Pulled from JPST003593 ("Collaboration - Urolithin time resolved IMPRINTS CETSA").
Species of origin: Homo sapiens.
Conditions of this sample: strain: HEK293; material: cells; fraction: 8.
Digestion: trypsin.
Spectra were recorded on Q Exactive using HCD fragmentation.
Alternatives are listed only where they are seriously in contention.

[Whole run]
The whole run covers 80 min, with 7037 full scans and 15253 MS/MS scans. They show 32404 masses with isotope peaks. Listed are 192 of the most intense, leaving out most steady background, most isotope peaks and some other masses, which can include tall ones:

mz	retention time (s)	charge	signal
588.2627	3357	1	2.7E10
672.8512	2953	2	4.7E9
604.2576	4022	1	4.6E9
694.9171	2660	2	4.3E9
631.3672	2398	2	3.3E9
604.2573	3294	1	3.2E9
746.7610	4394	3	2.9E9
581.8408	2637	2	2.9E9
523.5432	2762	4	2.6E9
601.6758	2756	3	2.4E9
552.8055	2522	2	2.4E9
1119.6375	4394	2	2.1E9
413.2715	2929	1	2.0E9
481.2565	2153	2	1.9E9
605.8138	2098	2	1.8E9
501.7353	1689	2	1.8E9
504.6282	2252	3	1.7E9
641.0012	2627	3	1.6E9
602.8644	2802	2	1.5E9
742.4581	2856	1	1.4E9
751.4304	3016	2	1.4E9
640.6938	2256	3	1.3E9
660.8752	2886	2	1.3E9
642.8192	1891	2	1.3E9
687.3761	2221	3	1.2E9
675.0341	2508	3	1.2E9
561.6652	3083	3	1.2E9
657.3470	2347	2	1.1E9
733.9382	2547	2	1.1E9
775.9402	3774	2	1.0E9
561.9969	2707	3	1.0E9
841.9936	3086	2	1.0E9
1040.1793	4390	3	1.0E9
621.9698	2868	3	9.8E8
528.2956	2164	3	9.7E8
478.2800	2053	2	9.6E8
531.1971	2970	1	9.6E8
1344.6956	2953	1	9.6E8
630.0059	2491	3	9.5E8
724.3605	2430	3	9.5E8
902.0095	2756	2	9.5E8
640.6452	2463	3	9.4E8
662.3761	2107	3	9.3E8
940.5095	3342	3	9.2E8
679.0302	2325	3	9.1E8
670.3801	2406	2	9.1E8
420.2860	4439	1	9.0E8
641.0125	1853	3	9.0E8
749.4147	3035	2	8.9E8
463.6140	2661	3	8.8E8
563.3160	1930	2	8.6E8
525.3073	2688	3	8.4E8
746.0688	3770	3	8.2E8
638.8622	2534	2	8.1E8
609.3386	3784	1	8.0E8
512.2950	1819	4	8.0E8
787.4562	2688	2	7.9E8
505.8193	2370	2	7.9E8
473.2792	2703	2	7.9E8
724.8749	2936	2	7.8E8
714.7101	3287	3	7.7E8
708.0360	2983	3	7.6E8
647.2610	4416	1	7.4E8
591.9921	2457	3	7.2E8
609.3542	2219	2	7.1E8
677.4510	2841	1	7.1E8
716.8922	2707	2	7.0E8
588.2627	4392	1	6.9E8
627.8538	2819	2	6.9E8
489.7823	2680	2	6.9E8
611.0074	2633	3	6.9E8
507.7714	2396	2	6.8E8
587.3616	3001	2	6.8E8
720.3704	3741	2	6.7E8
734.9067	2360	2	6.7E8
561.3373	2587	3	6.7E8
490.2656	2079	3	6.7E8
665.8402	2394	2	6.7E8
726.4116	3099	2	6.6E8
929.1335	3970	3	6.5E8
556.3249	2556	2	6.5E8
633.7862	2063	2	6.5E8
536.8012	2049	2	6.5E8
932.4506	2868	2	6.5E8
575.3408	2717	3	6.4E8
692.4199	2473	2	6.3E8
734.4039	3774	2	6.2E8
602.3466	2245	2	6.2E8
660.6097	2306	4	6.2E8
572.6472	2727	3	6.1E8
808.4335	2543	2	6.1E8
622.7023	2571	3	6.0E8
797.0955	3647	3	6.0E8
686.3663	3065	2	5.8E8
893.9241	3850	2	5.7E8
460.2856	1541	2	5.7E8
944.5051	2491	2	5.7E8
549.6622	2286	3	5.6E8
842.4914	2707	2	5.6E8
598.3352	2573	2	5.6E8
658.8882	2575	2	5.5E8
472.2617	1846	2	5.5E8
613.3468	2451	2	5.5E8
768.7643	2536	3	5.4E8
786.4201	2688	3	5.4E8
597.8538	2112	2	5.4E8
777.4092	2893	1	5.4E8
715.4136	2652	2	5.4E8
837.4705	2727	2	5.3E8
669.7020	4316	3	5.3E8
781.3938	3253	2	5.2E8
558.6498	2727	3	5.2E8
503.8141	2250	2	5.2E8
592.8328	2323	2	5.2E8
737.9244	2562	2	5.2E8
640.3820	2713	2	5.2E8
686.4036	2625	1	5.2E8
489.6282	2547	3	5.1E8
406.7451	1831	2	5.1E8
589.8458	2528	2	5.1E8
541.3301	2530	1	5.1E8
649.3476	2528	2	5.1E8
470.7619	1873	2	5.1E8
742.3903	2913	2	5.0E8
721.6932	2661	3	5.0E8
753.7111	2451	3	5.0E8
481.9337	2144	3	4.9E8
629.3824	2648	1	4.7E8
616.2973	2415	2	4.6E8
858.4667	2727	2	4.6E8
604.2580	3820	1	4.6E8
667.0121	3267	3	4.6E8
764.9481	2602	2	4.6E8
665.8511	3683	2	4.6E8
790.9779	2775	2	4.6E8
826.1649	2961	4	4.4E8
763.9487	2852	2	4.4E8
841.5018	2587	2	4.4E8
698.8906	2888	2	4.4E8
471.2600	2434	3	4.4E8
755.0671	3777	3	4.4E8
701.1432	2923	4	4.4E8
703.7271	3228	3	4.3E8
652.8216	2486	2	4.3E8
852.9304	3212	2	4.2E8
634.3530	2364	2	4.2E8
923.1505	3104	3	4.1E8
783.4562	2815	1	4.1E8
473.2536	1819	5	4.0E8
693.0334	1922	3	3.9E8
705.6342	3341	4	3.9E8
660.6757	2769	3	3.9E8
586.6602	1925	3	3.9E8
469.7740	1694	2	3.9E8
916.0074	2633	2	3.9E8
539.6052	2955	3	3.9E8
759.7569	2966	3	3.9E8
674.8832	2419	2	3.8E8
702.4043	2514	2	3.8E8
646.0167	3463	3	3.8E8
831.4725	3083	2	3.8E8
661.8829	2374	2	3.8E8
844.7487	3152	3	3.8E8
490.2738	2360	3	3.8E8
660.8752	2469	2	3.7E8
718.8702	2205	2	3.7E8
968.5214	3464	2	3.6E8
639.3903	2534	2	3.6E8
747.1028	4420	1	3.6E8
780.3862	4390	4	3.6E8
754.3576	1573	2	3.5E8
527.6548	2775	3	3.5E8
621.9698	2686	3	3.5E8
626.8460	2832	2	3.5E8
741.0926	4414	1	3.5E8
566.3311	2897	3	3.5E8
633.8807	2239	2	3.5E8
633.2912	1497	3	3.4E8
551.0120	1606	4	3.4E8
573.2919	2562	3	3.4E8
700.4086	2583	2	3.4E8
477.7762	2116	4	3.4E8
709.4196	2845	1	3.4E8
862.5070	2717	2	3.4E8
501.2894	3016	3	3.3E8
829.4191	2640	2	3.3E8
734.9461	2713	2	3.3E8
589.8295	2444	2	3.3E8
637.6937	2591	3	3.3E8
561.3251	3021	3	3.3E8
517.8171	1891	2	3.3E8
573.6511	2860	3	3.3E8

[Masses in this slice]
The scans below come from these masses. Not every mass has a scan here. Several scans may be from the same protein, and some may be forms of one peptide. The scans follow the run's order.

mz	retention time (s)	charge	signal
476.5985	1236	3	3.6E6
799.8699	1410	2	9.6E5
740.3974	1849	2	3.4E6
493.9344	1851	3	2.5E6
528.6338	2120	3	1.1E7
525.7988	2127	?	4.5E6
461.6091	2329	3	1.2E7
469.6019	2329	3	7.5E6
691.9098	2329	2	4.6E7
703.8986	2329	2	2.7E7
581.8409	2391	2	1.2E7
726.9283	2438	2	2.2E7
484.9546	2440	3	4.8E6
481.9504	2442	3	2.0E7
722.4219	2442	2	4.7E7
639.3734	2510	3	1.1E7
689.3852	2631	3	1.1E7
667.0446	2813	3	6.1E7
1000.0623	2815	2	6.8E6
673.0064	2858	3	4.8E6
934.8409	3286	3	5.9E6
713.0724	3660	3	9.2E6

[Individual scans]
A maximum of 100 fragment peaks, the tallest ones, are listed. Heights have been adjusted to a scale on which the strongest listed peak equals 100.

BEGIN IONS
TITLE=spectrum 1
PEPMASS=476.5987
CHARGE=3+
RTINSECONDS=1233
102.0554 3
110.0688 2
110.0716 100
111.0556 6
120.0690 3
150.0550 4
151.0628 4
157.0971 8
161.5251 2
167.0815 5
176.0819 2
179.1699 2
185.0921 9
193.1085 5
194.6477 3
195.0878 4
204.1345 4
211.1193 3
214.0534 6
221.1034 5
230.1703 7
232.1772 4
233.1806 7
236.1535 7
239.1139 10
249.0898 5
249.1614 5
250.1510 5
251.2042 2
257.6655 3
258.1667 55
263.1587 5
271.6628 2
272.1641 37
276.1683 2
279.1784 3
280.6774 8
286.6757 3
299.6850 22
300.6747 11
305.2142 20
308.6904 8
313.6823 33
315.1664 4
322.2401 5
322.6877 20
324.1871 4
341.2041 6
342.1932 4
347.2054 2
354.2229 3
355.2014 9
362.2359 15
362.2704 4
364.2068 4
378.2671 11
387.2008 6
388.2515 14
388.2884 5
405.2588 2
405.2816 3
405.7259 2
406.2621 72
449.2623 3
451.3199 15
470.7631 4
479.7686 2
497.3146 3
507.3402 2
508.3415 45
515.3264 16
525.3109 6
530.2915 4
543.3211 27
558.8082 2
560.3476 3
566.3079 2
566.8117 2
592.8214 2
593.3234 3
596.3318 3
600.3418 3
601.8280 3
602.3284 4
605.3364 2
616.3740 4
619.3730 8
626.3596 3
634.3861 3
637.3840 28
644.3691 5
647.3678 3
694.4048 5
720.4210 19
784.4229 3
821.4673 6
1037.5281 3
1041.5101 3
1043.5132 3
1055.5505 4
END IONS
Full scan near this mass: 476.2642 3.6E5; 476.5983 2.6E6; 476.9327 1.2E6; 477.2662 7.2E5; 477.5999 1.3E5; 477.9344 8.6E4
Interpretation: [+304.2071]-THTM[+15.9949]EGK[+304.2071] (99%)
Protein: Kinesin-1 heavy chain (KIF5B, P33176) (or a close relative)
Fragment assignments: imm(E) = 102.06 | imm(H) = 110.07 | HT-28 internal = 211.12 | HT-18 internal = 221.10 | HT internal = 239.11 | TM[+15.9949] internal = 249.09 | b2-18(2+) = 263.16 | b2(2+) = 272.16 | cleaved tag = 305.21 | b3-18(2+) = 313.68 | b3(2+) = 322.69 | a1 = 378.27 | b4-18(2+) = 387.20 | b1 = 406.26 | y1 = 451.32 | y2 = 508.34 | a2 = 515.33 | b2-18 = 525.31 | b2 = 543.32 | a3 = 616.37 | y3-18 = 619.37 | b3-18 = 626.36 | y3 = 637.38 | b3 = 644.37 | y4-64 = 720.42 | y4 = 784.42 | y5-64 = 821.47

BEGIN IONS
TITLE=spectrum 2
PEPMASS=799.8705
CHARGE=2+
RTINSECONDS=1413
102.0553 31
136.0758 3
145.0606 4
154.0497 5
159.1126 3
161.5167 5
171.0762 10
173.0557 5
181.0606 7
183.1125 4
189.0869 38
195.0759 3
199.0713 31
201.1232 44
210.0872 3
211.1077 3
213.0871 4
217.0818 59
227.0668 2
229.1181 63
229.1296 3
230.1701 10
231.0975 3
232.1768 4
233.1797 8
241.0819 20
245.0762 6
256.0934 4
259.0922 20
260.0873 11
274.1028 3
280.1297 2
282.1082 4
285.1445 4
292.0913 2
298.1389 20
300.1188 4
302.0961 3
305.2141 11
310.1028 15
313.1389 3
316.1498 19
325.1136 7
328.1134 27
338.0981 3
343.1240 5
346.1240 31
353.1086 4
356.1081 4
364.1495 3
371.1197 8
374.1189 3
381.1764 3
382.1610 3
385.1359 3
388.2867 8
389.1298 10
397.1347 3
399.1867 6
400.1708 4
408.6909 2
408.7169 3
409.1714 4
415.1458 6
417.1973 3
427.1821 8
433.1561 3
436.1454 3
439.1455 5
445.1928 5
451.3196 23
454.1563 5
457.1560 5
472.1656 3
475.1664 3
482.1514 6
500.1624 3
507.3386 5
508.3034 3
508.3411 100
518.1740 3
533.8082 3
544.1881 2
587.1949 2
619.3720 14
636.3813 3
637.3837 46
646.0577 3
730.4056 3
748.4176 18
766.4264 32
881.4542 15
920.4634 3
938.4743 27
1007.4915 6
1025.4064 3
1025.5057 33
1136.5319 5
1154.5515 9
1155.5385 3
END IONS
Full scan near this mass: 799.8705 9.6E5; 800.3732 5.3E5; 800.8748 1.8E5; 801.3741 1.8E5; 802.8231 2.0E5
Interpretation: VESEESGDEEGK[+304.2071] (99%)
Protein: Protein phosphatase 1 regulatory subunit 7 (PPP1R7, Q15435)
Fragment assignments: imm(E) = 102.06 | SG internal = 145.06 | GD internal = 173.06 | ES-28 internal = 189.09 | ES-18 internal = 199.07 | a2 = 201.12 | b2-18 = 211.11 | ES internal = 217.08 | DE-18 internal = 227.07 | b2 = 229.12 | EE-28 internal = 231.10 | EE-18 internal = 241.08 | DE internal = 245.08 | ESG-18 internal = 256.09 | EE internal = 259.09 | SGD internal = 260.09 | ESG internal = 274.10 | b3-18 = 298.14 | GDE internal = 302.10 | cleaved tag = 305.21 | b3 = 316.15 | ESE-18 internal = 328.11 | ESE internal = 346.12 | DEE-18 internal = 356.11 | DEE internal = 374.12 | ESGD internal = 389.13 | a4 = 417.20 | b4-18 = 427.18 | SEES internal = 433.16 | b4 = 445.19 | y1 = 451.32 | ESEE internal = 475.17 | y2 = 508.34 | y3-18 = 619.37 | y3 = 637.38 | y4-18 = 748.42 | y4 = 766.43 | y5 = 881.45 | y6-18 = 920.46 | y6 = 938.47 | y7-18 = 1007.49 | y7 = 1025.51 | y8-18 = 1136.53 | y8 = 1154.55

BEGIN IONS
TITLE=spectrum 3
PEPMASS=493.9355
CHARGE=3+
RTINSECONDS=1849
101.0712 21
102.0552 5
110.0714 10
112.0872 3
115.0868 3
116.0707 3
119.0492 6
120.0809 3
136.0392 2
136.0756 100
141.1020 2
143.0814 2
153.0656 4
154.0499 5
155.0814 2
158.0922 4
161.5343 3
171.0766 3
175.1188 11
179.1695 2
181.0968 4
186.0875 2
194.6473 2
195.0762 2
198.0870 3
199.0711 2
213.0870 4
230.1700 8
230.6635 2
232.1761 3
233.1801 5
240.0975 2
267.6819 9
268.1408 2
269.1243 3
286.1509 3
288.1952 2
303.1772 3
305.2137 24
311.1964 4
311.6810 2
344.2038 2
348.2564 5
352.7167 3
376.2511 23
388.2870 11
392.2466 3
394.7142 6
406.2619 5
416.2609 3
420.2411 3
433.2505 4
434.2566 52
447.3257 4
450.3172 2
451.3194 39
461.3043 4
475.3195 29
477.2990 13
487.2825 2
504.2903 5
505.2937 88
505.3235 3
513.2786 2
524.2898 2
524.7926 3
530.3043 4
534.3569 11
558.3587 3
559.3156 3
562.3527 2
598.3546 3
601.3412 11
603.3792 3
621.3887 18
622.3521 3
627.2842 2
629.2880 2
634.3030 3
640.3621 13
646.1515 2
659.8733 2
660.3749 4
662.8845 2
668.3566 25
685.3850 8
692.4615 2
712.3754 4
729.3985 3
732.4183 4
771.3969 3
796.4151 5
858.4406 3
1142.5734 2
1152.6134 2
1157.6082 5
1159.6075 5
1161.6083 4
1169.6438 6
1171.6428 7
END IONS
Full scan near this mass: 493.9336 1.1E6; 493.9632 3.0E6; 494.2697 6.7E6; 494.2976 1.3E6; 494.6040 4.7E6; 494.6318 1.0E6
Interpretation: [+304.2071]-AVM[+15.9949]EQANLQR (99%)
Protein: Heat shock 70 kDa protein 4L (HSPA4L, O95757)
Fragment assignments: imm(Q) = 101.07 | imm(E) = 102.06 | imm(R-17) = 112.09 | y1-17 = 158.09 | y1 = 175.12 | y2-17 = 286.15 | y2 = 303.18 | cleaved tag = 305.21 | a1 = 348.26 | b1 = 376.25 | y3 = 416.26 | a2 = 447.33 | b2 = 475.32 | y4-17 = 513.28 | y4 = 530.30 | b3-64 = 558.36 | y5 = 601.34 | b3 = 622.35 | y6-17 = 712.38 | y6 = 729.40 | y7 = 858.44 | b8-18 = 1159.61

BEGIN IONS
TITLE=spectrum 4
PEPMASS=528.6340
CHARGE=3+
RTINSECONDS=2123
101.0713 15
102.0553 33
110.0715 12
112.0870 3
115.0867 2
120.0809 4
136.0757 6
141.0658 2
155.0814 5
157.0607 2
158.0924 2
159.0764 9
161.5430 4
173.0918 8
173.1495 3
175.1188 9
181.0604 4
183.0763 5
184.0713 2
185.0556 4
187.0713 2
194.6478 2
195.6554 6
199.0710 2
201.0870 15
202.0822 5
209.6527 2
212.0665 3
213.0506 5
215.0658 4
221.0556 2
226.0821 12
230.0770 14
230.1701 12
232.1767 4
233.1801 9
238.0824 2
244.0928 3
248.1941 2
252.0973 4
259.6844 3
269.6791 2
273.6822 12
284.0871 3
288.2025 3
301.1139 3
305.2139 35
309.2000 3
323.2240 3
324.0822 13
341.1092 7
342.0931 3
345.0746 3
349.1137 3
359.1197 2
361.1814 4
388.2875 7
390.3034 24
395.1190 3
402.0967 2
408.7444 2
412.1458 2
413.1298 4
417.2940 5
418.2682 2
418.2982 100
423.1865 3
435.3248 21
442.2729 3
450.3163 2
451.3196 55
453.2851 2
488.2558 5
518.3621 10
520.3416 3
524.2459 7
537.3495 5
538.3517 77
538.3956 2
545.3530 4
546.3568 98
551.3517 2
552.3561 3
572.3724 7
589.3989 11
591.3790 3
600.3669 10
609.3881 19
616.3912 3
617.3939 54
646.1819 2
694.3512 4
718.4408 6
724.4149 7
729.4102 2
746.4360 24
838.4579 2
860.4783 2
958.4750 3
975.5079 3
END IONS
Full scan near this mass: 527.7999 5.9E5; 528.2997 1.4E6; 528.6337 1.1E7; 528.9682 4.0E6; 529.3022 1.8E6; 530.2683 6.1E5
Interpretation: [+304.2071]-LQAENDASK[+304.2071] (99%)
Protein: Kinesin-1 heavy chain (KIF5B, P33176)
Fragment assignments: imm(Q) = 101.07 | imm(E) = 102.06 | AS-18 internal = 141.07 | AS internal = 159.08 | AE-28 internal = 173.09 | AE-18 internal = 183.08 | DA internal = 187.07 | AE internal = 201.09 | ND-28 internal = 202.08 | EN-18 internal = 226.08 | ND internal = 230.08 | EN internal = 244.09 | y2(2+) = 269.68 | NDA internal = 301.11 | cleaved tag = 305.21 | END-18 internal = 341.11 | END internal = 359.12 | a1 = 390.30 | b1 = 418.30 | y1 = 451.32 | a2 = 518.36 | y2-18 = 520.34 | y2 = 538.35 | b2 = 546.36 | a3 = 589.40 | y3-18 = 591.38 | b3-17 = 600.37 | y3 = 609.39 | b3 = 617.39 | a4 = 718.44 | y4 = 724.41 | b4-17 = 729.41 | b4 = 746.44 | y5 = 838.46 | b5 = 860.48 | b6-17 = 958.48 | b6 = 975.51

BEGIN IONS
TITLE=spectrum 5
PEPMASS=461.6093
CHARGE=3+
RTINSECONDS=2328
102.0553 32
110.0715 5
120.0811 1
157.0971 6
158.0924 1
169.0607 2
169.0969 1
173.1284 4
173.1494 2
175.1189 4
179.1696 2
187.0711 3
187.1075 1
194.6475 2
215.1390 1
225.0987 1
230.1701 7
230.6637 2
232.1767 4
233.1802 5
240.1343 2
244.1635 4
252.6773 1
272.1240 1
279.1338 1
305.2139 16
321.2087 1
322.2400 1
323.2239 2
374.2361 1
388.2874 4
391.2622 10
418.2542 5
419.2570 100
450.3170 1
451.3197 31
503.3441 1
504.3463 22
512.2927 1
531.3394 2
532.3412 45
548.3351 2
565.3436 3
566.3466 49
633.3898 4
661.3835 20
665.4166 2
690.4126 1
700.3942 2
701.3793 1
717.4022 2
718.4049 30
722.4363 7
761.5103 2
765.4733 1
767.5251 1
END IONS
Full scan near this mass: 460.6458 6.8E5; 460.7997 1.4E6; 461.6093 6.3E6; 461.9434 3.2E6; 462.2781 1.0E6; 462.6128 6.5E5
Interpretation: [+304.2071]-NIEGVDK[+304.2071] (99%)
Protein: Protein phosphatase 1 regulatory subunit 7 (PPP1R7, Q15435)
Fragment assignments: imm(E) = 102.06 | GV internal = 157.10 | EG-18 internal = 169.06 | EG internal = 187.07 | GVD internal = 272.12 | cleaved tag = 305.21 | a1 = 391.26 | b1 = 419.26 | y1 = 451.32 | a2 = 504.35 | b2 = 532.34 | y2-18 = 548.34 | y2 = 566.35 | a3 = 633.39 | b3 = 661.38 | y3 = 665.42 | a4 = 690.41 | b4-18 = 700.39 | b4-17 = 701.38 | b4 = 718.40 | y4 = 722.44

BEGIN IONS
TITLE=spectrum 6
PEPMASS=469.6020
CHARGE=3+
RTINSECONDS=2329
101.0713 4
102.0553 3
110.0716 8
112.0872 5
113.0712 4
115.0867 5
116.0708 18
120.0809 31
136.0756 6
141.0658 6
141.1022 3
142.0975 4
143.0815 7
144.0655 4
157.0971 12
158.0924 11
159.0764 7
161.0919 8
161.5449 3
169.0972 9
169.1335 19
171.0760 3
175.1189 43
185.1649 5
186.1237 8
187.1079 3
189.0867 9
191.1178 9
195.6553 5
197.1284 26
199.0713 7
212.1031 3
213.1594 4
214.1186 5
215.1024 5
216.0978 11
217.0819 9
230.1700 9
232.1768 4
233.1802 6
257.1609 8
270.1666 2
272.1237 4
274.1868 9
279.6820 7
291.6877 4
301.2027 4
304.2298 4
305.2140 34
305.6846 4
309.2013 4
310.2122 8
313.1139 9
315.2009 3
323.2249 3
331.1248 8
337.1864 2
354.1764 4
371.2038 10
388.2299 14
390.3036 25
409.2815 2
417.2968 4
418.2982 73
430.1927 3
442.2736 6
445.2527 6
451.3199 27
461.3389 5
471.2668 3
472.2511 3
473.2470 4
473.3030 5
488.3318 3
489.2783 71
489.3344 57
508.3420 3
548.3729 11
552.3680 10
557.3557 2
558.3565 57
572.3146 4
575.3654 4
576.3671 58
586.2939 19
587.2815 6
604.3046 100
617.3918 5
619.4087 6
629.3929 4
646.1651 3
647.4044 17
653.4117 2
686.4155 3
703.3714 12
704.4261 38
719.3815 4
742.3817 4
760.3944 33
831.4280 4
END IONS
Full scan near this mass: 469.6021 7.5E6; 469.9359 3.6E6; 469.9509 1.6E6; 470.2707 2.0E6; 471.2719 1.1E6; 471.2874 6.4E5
Interpretation: [+304.2071]-LASAGVDTNVR (99%)
Protein: Chromatin assembly factor 1 subunit B (CHAF1B, Q13112)
Fragment assignments: imm(R-17) = 112.09 | AS-18 internal = 141.07 | GV internal = 157.10 | y1-17 = 158.09 | AS internal = 159.08 | y1 = 175.12 | NV-28 internal = 186.12 | VD-28 internal = 187.11 | DT-28 internal = 189.09 | DT-18 internal = 199.07 | NV internal = 214.12 | VD internal = 215.10 | TN internal = 216.10 | DT internal = 217.08 | y2-17 = 257.16 | GVD internal = 272.12 | y2 = 274.19 | cleaved tag = 305.21 | DTN-18 internal = 313.11 | DTN internal = 331.12 | y3-17 = 371.20 | y3 = 388.23 | a1 = 390.30 | b1 = 418.30 | VDTN internal = 430.19 | a2 = 461.34 | y4-18 = 471.27 | y4-17 = 472.25 | y4 = 489.28 | b2 = 489.33 | a3 = 548.37 | b3-18 = 558.36 | b3 = 576.37 | y5-18 = 586.29 | y5-17 = 587.28 | y5 = 604.30 | a4 = 619.41 | b4-18 = 629.39 | b4 = 647.40 | b5-18 = 686.42 | y6 = 703.37 | b5 = 704.43 | y7-18 = 742.38 | y7 = 760.39 | y8 = 831.43

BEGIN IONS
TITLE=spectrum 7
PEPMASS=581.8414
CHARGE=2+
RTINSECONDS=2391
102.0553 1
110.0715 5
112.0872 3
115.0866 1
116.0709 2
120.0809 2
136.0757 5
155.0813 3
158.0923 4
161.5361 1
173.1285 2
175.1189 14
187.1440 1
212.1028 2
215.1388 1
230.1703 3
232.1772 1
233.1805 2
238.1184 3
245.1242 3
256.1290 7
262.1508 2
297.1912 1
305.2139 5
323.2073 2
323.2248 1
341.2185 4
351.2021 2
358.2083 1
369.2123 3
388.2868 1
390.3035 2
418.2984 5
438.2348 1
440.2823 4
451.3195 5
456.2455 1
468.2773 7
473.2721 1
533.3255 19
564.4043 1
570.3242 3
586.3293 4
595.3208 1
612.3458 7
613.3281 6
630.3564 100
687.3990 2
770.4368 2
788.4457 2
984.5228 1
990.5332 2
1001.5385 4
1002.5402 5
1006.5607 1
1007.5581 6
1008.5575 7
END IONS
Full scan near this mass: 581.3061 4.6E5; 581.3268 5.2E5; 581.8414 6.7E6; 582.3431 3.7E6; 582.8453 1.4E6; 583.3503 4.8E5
Interpretation: [+304.2071]-LDPGTISR (99%)
Protein: Prolyl 4-hydroxylase subunit alpha-2 (P4HA2, O15460)
Fragment assignments: imm(R-17) = 112.09 | PG internal = 155.08 | y1-17 = 158.09 | y1 = 175.12 | TI-28 internal = 187.14 | TI internal = 215.14 | PGT-18 internal = 238.12 | y2-17 = 245.12 | PGT internal = 256.13 | y2 = 262.15 | cleaved tag = 305.21 | y3-17 = 358.21 | PGTI internal = 369.21 | a1 = 390.30 | b1 = 418.30 | PGTIS internal = 456.25 | b2 = 533.33 | y6-18 = 612.35 | y6-17 = 613.33 | y6 = 630.36 | b4 = 687.40 | b5-18 = 770.44 | b5 = 788.45

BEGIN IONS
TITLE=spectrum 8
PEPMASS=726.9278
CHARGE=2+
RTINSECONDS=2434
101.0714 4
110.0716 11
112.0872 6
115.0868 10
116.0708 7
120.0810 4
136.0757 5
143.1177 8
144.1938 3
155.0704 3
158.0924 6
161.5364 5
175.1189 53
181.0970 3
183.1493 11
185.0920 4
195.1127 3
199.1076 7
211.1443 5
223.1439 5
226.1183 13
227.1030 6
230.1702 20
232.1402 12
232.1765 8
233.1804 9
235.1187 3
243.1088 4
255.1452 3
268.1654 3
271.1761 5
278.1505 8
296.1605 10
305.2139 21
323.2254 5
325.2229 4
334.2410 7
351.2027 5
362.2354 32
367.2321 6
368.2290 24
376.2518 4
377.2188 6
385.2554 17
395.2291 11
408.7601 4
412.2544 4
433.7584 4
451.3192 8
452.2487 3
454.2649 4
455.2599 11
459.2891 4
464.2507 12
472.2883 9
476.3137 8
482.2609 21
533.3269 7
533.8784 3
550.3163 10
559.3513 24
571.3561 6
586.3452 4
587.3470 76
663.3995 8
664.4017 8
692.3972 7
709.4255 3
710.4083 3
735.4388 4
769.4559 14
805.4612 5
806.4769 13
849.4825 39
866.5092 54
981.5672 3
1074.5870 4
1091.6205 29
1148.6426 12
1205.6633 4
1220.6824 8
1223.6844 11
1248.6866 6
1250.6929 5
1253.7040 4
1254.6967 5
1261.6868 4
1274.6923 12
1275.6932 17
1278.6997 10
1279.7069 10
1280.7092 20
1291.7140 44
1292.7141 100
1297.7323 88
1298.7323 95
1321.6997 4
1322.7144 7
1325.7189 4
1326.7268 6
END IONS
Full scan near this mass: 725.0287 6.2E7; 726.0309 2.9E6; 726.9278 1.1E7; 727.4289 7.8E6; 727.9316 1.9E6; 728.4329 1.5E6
Interpretation: [+304.2071]-GPQPPTVSPIR (99%)
Protein: 28S rRNA (cytosine(4447)-C(5))-methyltransferase (NOP2, P46087)
Fragment assignments: imm(Q) = 101.07 | imm(R-17) = 112.09 | y1-17 = 158.09 | y1 = 175.12 | y2-17 = 271.18 | PPT-18 internal = 278.15 | PPT internal = 296.16 | cleaved tag = 305.21 | a1 = 334.24 | b1 = 362.24 | y3-17 = 368.23 | y3 = 385.26 | PPTV internal = 395.23 | y8(2+) = 433.76 | y4-17 = 455.26 | b2 = 459.29 | y4 = 472.29 | PPTVS internal = 482.26 | a3 = 559.35 | y5 = 571.36 | b3 = 587.35 | y7 = 769.46 | y8-17 = 849.48 | y8 = 866.51 | b7 = 981.57 | y10-17 = 1074.59 | y10 = 1091.62

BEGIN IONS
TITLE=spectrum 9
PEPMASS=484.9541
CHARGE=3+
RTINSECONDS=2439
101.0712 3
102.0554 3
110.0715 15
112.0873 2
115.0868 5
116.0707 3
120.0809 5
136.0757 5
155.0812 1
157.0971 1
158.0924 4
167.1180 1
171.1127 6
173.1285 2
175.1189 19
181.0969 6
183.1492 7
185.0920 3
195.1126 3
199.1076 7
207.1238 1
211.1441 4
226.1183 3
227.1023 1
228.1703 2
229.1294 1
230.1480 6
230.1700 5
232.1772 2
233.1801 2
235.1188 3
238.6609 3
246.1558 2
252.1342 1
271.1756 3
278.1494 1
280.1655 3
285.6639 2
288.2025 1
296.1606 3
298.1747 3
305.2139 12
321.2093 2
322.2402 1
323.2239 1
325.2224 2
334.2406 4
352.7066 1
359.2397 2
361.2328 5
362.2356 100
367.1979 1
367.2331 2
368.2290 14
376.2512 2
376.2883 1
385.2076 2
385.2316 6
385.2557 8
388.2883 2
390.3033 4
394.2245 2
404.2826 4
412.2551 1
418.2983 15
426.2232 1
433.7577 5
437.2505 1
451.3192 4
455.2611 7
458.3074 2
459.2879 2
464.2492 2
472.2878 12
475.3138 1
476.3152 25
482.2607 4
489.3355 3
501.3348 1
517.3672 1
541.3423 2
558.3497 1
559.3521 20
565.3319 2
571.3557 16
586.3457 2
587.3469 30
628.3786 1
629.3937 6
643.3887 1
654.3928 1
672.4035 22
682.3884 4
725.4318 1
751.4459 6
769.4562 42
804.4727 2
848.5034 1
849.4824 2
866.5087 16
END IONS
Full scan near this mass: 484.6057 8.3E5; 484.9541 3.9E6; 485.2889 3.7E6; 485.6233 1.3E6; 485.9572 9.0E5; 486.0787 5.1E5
Same neutral mass as scan 8, at another charge and at about the same time. The peaks in common include scan 8's b3, y1, y3, y4, y5, y7, y8 and y8(2+).
Interpretation: [+304.2071]-GPQPPTVSPIR (99%)
Protein: 28S rRNA (cytosine(4447)-C(5))-methyltransferase (NOP2, P46087)
Fragment assignments: imm(Q) = 101.07 | imm(R-17) = 112.09 | SP-28 internal = 157.10 | y1-17 = 158.09 | PP-28 internal = 167.12 | PT-28 internal = 171.11 | y1 = 175.12 | PT-18 internal = 181.10 | PI-28 internal = 183.15 | SP internal = 185.09 | PP internal = 195.11 | PT internal = 199.11 | PI internal = 211.14 | PQ internal = 226.12 | y2-17 = 271.18 | PPT-18 internal = 278.15 | PTV-18 internal = 280.17 | y2 = 288.20 | PPT internal = 296.16 | PTV internal = 298.17 | cleaved tag = 305.21 | a1 = 334.24 | b1 = 362.24 | y3-17 = 368.23 | PTVS internal = 385.21 | y7(2+) = 385.23 | y3 = 385.26 | y8(2+) = 433.76 | y4-17 = 455.26 | b2 = 459.29 | y4 = 472.29 | PPTVS internal = 482.26 | a3 = 559.35 | y5 = 571.36 | b3 = 587.35 | y6-18 = 654.39 | y6 = 672.40 | y7-18 = 751.45 | y7 = 769.46 | y8-18 = 848.50 | y8-17 = 849.48 | y8 = 866.51

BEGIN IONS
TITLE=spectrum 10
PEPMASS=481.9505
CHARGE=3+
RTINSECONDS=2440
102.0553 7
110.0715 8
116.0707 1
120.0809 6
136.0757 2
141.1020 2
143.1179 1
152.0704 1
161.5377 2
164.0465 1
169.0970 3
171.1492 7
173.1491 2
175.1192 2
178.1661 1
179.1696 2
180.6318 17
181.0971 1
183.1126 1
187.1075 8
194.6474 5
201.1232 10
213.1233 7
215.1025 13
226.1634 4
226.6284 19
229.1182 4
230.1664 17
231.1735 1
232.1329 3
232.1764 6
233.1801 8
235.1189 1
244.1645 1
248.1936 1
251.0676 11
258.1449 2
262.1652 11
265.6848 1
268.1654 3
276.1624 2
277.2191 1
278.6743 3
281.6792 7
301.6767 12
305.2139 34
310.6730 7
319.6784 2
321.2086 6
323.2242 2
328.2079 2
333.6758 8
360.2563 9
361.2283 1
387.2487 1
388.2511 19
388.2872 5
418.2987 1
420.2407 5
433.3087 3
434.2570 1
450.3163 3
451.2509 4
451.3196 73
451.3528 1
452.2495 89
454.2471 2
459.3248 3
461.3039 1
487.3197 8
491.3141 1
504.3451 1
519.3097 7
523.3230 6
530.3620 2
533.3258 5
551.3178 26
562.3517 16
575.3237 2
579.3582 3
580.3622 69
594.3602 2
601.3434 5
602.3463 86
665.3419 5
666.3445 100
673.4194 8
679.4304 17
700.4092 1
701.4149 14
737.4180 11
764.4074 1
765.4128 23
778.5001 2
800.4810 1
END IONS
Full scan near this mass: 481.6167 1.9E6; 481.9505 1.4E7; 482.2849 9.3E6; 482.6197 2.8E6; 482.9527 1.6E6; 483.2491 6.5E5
Interpretation: [+304.2071]-M[+15.9949]VDVVEK[+304.2071] (99%)
Protein: DNA replication licensing factor MCM7 (MCM7, P33993)
Fragment assignments: imm(E) = 102.06 | VD-28 internal = 187.11 | VE-28 internal = 201.12 | VD internal = 215.10 | y1(2+) = 226.16 | VE internal = 229.12 | y2-18(2+) = 281.68 | cleaved tag = 305.21 | y1-18 = 433.31 | y1 = 451.32 | b1 = 452.25 | b2-64 = 487.32 | a2 = 523.32 | b2 = 551.32 | y2-18 = 562.35 | y2 = 580.36 | b3-64 = 602.35 | b3 = 666.34 | y3 = 679.43 | b4-64 = 701.41 | a4 = 737.42 | b4 = 765.41 | y4 = 778.50 | b5-64 = 800.48

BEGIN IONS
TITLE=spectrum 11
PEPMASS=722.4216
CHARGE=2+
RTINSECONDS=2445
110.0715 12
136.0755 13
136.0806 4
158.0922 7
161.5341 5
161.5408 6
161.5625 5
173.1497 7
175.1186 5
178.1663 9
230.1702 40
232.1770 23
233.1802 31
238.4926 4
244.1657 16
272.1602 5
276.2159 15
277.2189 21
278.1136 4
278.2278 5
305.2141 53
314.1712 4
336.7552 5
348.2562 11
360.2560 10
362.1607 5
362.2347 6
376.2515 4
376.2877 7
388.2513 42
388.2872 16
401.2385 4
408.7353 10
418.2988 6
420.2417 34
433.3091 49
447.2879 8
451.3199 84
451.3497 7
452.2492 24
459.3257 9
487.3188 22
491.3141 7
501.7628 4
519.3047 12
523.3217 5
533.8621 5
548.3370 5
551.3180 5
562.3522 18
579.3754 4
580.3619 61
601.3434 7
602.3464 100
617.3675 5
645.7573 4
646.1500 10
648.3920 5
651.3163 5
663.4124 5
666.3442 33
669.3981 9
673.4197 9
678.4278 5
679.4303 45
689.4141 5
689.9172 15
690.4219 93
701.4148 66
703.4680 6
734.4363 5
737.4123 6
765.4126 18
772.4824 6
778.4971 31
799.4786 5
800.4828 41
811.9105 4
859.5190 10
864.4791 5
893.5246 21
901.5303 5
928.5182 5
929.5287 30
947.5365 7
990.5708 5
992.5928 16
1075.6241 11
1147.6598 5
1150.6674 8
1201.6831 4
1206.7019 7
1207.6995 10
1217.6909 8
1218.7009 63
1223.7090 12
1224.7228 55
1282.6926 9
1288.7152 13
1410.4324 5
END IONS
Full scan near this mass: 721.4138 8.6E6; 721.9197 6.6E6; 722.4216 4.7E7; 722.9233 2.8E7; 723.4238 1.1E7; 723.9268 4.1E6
The same neutral mass as scan 10, at another charge and at about the same time. Shared peaks include that scan's b1, b2, b3, b4, y1, y2, y3 and y4.
Interpretation: [+304.2071]-M[+15.9949]VDVVEK[+304.2071] (99%)
Protein: DNA replication licensing factor MCM7 (MCM7, P33993)
Fragment assignments: cleaved tag = 305.21 | VDV internal = 314.17 | y1-18 = 433.31 | y1 = 451.32 | b1 = 452.25 | b2-64 = 487.32 | a2 = 523.32 | b2 = 551.32 | y2-18 = 562.35 | y2 = 580.36 | b3-64 = 602.35 | b3 = 666.34 | y3 = 679.43 | p-64(2+) = 690.42 | b4-64 = 701.41 | a4 = 737.41 | b4 = 765.41 | y4 = 778.50 | b5-64 = 800.48 | b5 = 864.48 | y5 = 893.52 | b6-64 = 929.53 | y6 = 992.59

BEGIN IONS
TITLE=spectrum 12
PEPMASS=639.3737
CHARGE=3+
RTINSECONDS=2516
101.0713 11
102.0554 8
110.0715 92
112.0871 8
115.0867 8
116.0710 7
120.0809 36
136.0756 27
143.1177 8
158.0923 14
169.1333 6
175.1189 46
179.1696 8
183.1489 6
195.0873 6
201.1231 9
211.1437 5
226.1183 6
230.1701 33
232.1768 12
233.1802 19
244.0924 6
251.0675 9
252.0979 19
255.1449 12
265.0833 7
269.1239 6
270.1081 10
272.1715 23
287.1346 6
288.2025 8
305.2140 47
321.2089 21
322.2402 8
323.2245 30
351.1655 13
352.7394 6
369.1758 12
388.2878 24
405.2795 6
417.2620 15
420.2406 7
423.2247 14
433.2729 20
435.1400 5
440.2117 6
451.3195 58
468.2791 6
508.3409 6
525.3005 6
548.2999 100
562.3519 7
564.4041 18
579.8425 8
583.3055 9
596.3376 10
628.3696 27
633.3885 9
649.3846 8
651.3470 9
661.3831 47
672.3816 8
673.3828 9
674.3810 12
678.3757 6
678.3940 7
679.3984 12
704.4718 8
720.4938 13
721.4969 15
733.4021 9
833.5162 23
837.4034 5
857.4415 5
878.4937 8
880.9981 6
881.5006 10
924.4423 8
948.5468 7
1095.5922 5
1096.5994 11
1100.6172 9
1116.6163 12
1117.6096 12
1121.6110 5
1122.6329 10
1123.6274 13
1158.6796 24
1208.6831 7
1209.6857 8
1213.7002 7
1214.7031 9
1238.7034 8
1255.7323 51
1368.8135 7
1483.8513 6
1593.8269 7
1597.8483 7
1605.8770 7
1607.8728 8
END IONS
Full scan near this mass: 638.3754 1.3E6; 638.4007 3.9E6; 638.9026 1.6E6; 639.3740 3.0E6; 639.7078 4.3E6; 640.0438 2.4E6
Interpretation: [+304.2071]-QDLPPLDEK[+304.2071]PR (99%)
Protein: Heat shock 70 kDa protein 4L (HSPA4L, O95757)
Fragment assignments: imm(Q) = 101.07 | imm(E) = 102.06 | imm(R-17) = 112.09 | y1-17 = 158.09 | y1 = 175.12 | y2-17 = 255.14 | y2 = 272.17 | cleaved tag = 305.21 | y3(2+) = 352.74 | a1 = 405.28 | y4(2+) = 417.26 | DLPP internal = 423.22 | b1 = 433.27 | b2 = 548.30 | y7(2+) = 579.84 | y8(2+) = 628.37 | a3 = 633.39 | b3 = 661.38 | y3 = 704.47 | y4 = 833.52 | y5 = 948.55 | y7 = 1158.68 | y8-17 = 1238.70 | y8 = 1255.73 | y9 = 1368.81 | y10 = 1483.85
Likely interfering peptide: [+304.2071]-GYAFNHSADFETVR (3+), giving b2 = 525.30 | b3 = 596.34 | y5 = 651.35 | b5 = 857.44 | y8 = 924.44

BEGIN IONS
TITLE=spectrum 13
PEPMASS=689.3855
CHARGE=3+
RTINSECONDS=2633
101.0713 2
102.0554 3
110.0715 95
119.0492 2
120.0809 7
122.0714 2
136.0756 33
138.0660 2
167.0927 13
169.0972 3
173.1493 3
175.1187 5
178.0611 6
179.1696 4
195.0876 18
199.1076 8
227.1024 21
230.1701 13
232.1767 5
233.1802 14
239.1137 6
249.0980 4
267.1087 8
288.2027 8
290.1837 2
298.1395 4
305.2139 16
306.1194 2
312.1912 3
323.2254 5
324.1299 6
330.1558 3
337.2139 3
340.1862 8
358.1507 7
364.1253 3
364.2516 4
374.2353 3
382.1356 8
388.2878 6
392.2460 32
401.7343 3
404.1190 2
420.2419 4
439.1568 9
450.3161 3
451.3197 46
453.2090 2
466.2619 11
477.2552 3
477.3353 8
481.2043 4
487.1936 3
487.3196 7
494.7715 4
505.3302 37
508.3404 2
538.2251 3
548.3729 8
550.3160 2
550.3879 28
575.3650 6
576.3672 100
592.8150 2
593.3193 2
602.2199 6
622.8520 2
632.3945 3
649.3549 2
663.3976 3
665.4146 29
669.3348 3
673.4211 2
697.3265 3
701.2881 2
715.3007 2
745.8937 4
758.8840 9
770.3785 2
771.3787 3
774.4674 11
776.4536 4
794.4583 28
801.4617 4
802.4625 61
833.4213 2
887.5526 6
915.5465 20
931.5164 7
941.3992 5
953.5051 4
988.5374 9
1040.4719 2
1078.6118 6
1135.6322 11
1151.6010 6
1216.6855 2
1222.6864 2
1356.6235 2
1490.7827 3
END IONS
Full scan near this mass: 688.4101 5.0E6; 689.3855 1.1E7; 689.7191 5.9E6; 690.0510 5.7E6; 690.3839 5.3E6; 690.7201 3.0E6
Interpretation: [+304.2071]-SIAPEIYGHEDVK[+304.2071] (99%)
Protein: DNA replication licensing factor MCM7 (MCM7, P33993)
Fragment assignments: imm(E) = 102.06 | imm(H) = 110.07 | imm(Y) = 136.08 | GH-28 internal = 167.09 | AP internal = 169.10 | GH internal = 195.09 | PE-28 internal = 199.11 | PE internal = 227.10 | HE-28 internal = 239.11 | HE-18 internal = 249.10 | HE internal = 267.11 | APE internal = 298.14 | cleaved tag = 305.21 | GHE-18 internal = 306.12 | GHE internal = 324.13 | PEI internal = 340.19 | YGH internal = 358.15 | HED-18 internal = 364.13 | a1 = 364.25 | HED internal = 382.14 | b1 = 392.25 | GHED internal = 439.16 | y1 = 451.32 | y5(2+) = 466.26 | a2 = 477.34 | HEDV internal = 481.20 | YGHE internal = 487.19 | b2-18 = 487.32 | y6(2+) = 494.77 | b2 = 505.33 | a3 = 548.37 | y2 = 550.39 | b3 = 576.37 | y3 = 665.41 | b4 = 673.42 | PEIYGH internal = 697.33 | y10(2+) = 745.89 | b11(2+) = 758.88 | a5 = 774.47 | y4-18 = 776.45 | y4 = 794.46 | b5 = 802.46 | a6 = 887.55 | b6 = 915.55 | y5 = 931.52 | y6 = 988.54 | b7 = 1078.61 | b8 = 1135.63 | y7 = 1151.60 | y10 = 1490.78

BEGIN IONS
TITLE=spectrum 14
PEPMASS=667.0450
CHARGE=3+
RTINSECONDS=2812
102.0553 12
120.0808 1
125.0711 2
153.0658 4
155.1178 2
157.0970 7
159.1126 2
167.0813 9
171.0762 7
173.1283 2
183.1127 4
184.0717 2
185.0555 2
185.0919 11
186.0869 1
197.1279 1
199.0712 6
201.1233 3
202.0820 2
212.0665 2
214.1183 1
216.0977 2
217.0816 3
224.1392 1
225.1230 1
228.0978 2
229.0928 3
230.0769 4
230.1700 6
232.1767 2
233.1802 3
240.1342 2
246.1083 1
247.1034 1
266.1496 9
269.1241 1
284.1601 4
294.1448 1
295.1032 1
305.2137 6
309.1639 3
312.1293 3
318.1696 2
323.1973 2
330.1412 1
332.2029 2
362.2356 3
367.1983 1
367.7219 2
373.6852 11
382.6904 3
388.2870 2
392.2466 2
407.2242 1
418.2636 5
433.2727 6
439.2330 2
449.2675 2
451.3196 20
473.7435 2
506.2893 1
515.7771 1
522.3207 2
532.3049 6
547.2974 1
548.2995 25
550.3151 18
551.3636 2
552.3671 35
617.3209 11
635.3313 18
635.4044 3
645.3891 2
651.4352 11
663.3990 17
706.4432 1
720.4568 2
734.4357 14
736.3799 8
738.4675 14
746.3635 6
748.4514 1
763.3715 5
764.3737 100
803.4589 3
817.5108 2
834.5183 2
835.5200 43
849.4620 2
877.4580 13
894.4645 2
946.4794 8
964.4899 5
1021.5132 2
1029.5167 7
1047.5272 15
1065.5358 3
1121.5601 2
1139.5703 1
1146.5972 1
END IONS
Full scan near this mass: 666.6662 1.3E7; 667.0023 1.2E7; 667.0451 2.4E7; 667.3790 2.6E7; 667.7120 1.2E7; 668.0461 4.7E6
Interpretation: [+304.2071]-GADSELSTVPSVTK[+304.2071] (99%)
Protein: 28S rRNA (cytosine(4447)-C(5))-methyltransferase (NOP2, P46087)
Fragment assignments: imm(E) = 102.06 | PS-28 internal = 157.10 | PS-18 internal = 167.08 | LS-28 internal = 173.13 | LS-18 internal = 183.11 | PS internal = 185.09 | VP internal = 197.13 | SE-18 internal = 199.07 | LS internal = 201.12 | SE internal = 217.08 | VPS-18 internal = 266.15 | VPS internal = 284.16 | cleaved tag = 305.21 | b1 = 362.24 | y5(2+) = 418.26 | b2 = 433.27 | y1 = 451.32 | b3 = 548.30 | y2 = 552.37 | b4-18 = 617.32 | b4 = 635.33 | y3 = 651.44 | y4-18 = 720.46 | a5 = 736.38 | y4 = 738.47 | b5-18 = 746.36 | b5 = 764.37 | y5-18 = 817.51 | y5 = 835.52 | a6 = 849.46 | b6 = 877.46 | b7-18 = 946.48 | b7 = 964.49 | b8-18 = 1047.53 | b8 = 1065.54 | b9-18 = 1146.60

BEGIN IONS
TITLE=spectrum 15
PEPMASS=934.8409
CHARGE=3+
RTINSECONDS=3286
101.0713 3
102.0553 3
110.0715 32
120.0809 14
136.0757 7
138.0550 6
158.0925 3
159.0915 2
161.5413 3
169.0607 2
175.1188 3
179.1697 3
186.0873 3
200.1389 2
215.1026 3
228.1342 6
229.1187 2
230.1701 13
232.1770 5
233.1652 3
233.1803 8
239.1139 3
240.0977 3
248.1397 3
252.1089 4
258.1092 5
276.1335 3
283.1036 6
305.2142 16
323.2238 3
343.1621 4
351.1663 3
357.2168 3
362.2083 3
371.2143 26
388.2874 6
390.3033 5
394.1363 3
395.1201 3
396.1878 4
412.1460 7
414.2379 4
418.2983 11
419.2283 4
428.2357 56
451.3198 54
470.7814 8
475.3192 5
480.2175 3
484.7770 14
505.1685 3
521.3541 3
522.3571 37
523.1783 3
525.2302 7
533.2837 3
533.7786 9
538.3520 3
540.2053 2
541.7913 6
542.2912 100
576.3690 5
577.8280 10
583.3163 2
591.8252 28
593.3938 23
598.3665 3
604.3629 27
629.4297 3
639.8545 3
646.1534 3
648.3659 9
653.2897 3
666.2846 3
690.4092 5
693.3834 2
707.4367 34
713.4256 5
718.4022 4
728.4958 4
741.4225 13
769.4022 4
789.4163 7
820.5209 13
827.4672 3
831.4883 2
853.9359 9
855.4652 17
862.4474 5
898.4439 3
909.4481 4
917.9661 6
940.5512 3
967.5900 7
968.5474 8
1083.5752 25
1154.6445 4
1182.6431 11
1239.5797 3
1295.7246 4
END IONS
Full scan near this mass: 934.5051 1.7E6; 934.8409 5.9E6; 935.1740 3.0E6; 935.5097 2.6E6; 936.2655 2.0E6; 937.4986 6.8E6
Interpretation: no reliable match

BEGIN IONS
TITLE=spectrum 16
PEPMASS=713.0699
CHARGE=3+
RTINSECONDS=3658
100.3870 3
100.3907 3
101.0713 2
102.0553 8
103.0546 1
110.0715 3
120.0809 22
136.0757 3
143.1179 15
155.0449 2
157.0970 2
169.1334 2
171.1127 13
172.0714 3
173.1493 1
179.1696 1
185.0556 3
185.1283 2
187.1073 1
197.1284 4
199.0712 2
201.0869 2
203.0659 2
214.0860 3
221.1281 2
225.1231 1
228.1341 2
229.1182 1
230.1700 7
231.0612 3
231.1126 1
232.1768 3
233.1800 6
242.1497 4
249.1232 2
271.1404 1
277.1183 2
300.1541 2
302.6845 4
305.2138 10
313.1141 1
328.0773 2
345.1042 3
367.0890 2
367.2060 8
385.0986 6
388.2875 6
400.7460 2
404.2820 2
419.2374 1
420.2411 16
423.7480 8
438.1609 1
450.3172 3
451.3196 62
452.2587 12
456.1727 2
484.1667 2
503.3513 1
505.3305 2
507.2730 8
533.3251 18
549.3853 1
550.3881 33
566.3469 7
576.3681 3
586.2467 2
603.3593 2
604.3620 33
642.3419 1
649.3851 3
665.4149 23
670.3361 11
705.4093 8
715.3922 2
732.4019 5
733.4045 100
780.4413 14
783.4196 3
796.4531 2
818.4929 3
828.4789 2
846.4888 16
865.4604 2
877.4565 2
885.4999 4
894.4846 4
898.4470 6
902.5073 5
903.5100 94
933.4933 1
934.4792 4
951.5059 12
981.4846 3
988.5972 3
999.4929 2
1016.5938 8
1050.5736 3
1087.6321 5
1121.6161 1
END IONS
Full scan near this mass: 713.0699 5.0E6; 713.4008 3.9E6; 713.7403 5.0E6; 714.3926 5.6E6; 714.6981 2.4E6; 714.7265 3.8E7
Interpretation: [+304.2071]-DLAEIGIAVGNN[+0.9840]DVK[+304.2071] (98%)
Protein: Kinesin-1 heavy chain (KIF5B, P33176)
Fragment assignments: imm(E) = 102.06 | IG-28 internal = 143.12 | VG internal = 157.10 | IG internal = 171.11 | GN internal = 172.07 | LA internal = 185.13 | AE internal = 201.09 | N[+0.9840]D-28 internal = 203.07 | AVG internal = 228.13 | N[+0.9840]D internal = 231.06 | GIA internal = 242.15 | VGN internal = 271.14 | EIG internal = 300.15 | cleaved tag = 305.21 | NN[+0.9840]D internal = 345.10 | b1 = 420.24 | y1 = 451.32 | a2 = 505.33 | b2 = 533.33 | y2 = 550.39 | a3 = 576.37 | b3 = 604.36 | y3 = 665.41 | a4 = 705.41 | b4-18 = 715.39 | b4 = 733.40 | y4 = 780.44 | a5 = 818.49 | b5-18 = 828.48 | b5 = 846.49 | y5-17 = 877.46 | b6-18 = 885.50 | y5 = 894.48 | b6 = 903.51 | y6-18 = 933.49 | y6-17 = 934.48 | y6 = 951.51 | a7 = 988.60 | b7 = 1016.59 | y7 = 1050.57 | b8 = 1087.63 | y8 = 1121.62

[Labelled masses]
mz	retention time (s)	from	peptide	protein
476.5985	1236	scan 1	[+304.2071]-THTM[+15.9949]EGK[+304.2071]	KIF5B (or a close relative)
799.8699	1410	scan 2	VESEESGDEEGK[+304.2071]	PPP1R7
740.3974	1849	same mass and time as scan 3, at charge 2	[+304.2071]-AVM[+15.9949]EQANLQR	HSPA4L
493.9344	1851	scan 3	[+304.2071]-AVM[+15.9949]EQANLQR	HSPA4L
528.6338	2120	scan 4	[+304.2071]-LQAENDASK[+304.2071]	KIF5B
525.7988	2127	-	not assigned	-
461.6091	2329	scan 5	[+304.2071]-NIEGVDK[+304.2071]	PPP1R7
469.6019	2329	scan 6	[+304.2071]-LASAGVDTNVR	CHAF1B
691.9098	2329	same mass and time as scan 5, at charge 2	[+304.2071]-NIEGVDK[+304.2071]	PPP1R7
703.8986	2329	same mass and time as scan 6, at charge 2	[+304.2071]-LASAGVDTNVR	CHAF1B
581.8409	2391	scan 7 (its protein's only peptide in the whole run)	[+304.2071]-LDPGTISR	P4HA2 (rests on one peptide)
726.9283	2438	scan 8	[+304.2071]-GPQPPTVSPIR	NOP2
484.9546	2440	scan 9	[+304.2071]-GPQPPTVSPIR	NOP2
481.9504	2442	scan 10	[+304.2071]-M[+15.9949]VDVVEK[+304.2071]	MCM7
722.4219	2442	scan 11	[+304.2071]-M[+15.9949]VDVVEK[+304.2071]	MCM7
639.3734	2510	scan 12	[+304.2071]-QDLPPLDEK[+304.2071]PR	HSPA4L
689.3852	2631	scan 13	[+304.2071]-SIAPEIYGHEDVK[+304.2071]	MCM7
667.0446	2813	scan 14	[+304.2071]-GADSELSTVPSVTK[+304.2071]	NOP2
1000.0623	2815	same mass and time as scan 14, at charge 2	[+304.2071]-GADSELSTVPSVTK[+304.2071]	NOP2
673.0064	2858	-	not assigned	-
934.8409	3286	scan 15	not assigned	-
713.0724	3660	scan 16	[+304.2071]-DLAEIGIAVGNN[+0.9840]DVK[+304.2071]	KIF5B

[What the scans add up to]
- Scans 1, 4 and 16: 3 peptides of Kinesin-1 heavy chain (KIF5B, P33176). These scans cover residues 92-98, 477-485 and 561-575 of its 963 residues. 1 of the peptides could also come from a close relative.
- Scans 2 and 5: 2 peptides of Protein phosphatase 1 regulatory subunit 7 (PPP1R7, Q15435). These scans cover residues 22-33 and 156-162 of its 360 residues.
- Scans 3 and 12: 2 peptides of Heat shock 70 kDa protein 4L (HSPA4L, O95757). These scans cover residues 186-196 and 323-332 of its 839 residues.
- Scans 8, 9 and 14: 2 peptides of 28S rRNA (cytosine(4447)-C(5))-methyltransferase (NOP2, P46087). These scans cover residues 656-669 and 779-789 of its 812 residues.
- Scans 10, 11 and 13: 2 peptides of DNA replication licensing factor MCM7 (MCM7, P33993). These scans cover residues 339-351 and 621-627 of its 719 residues.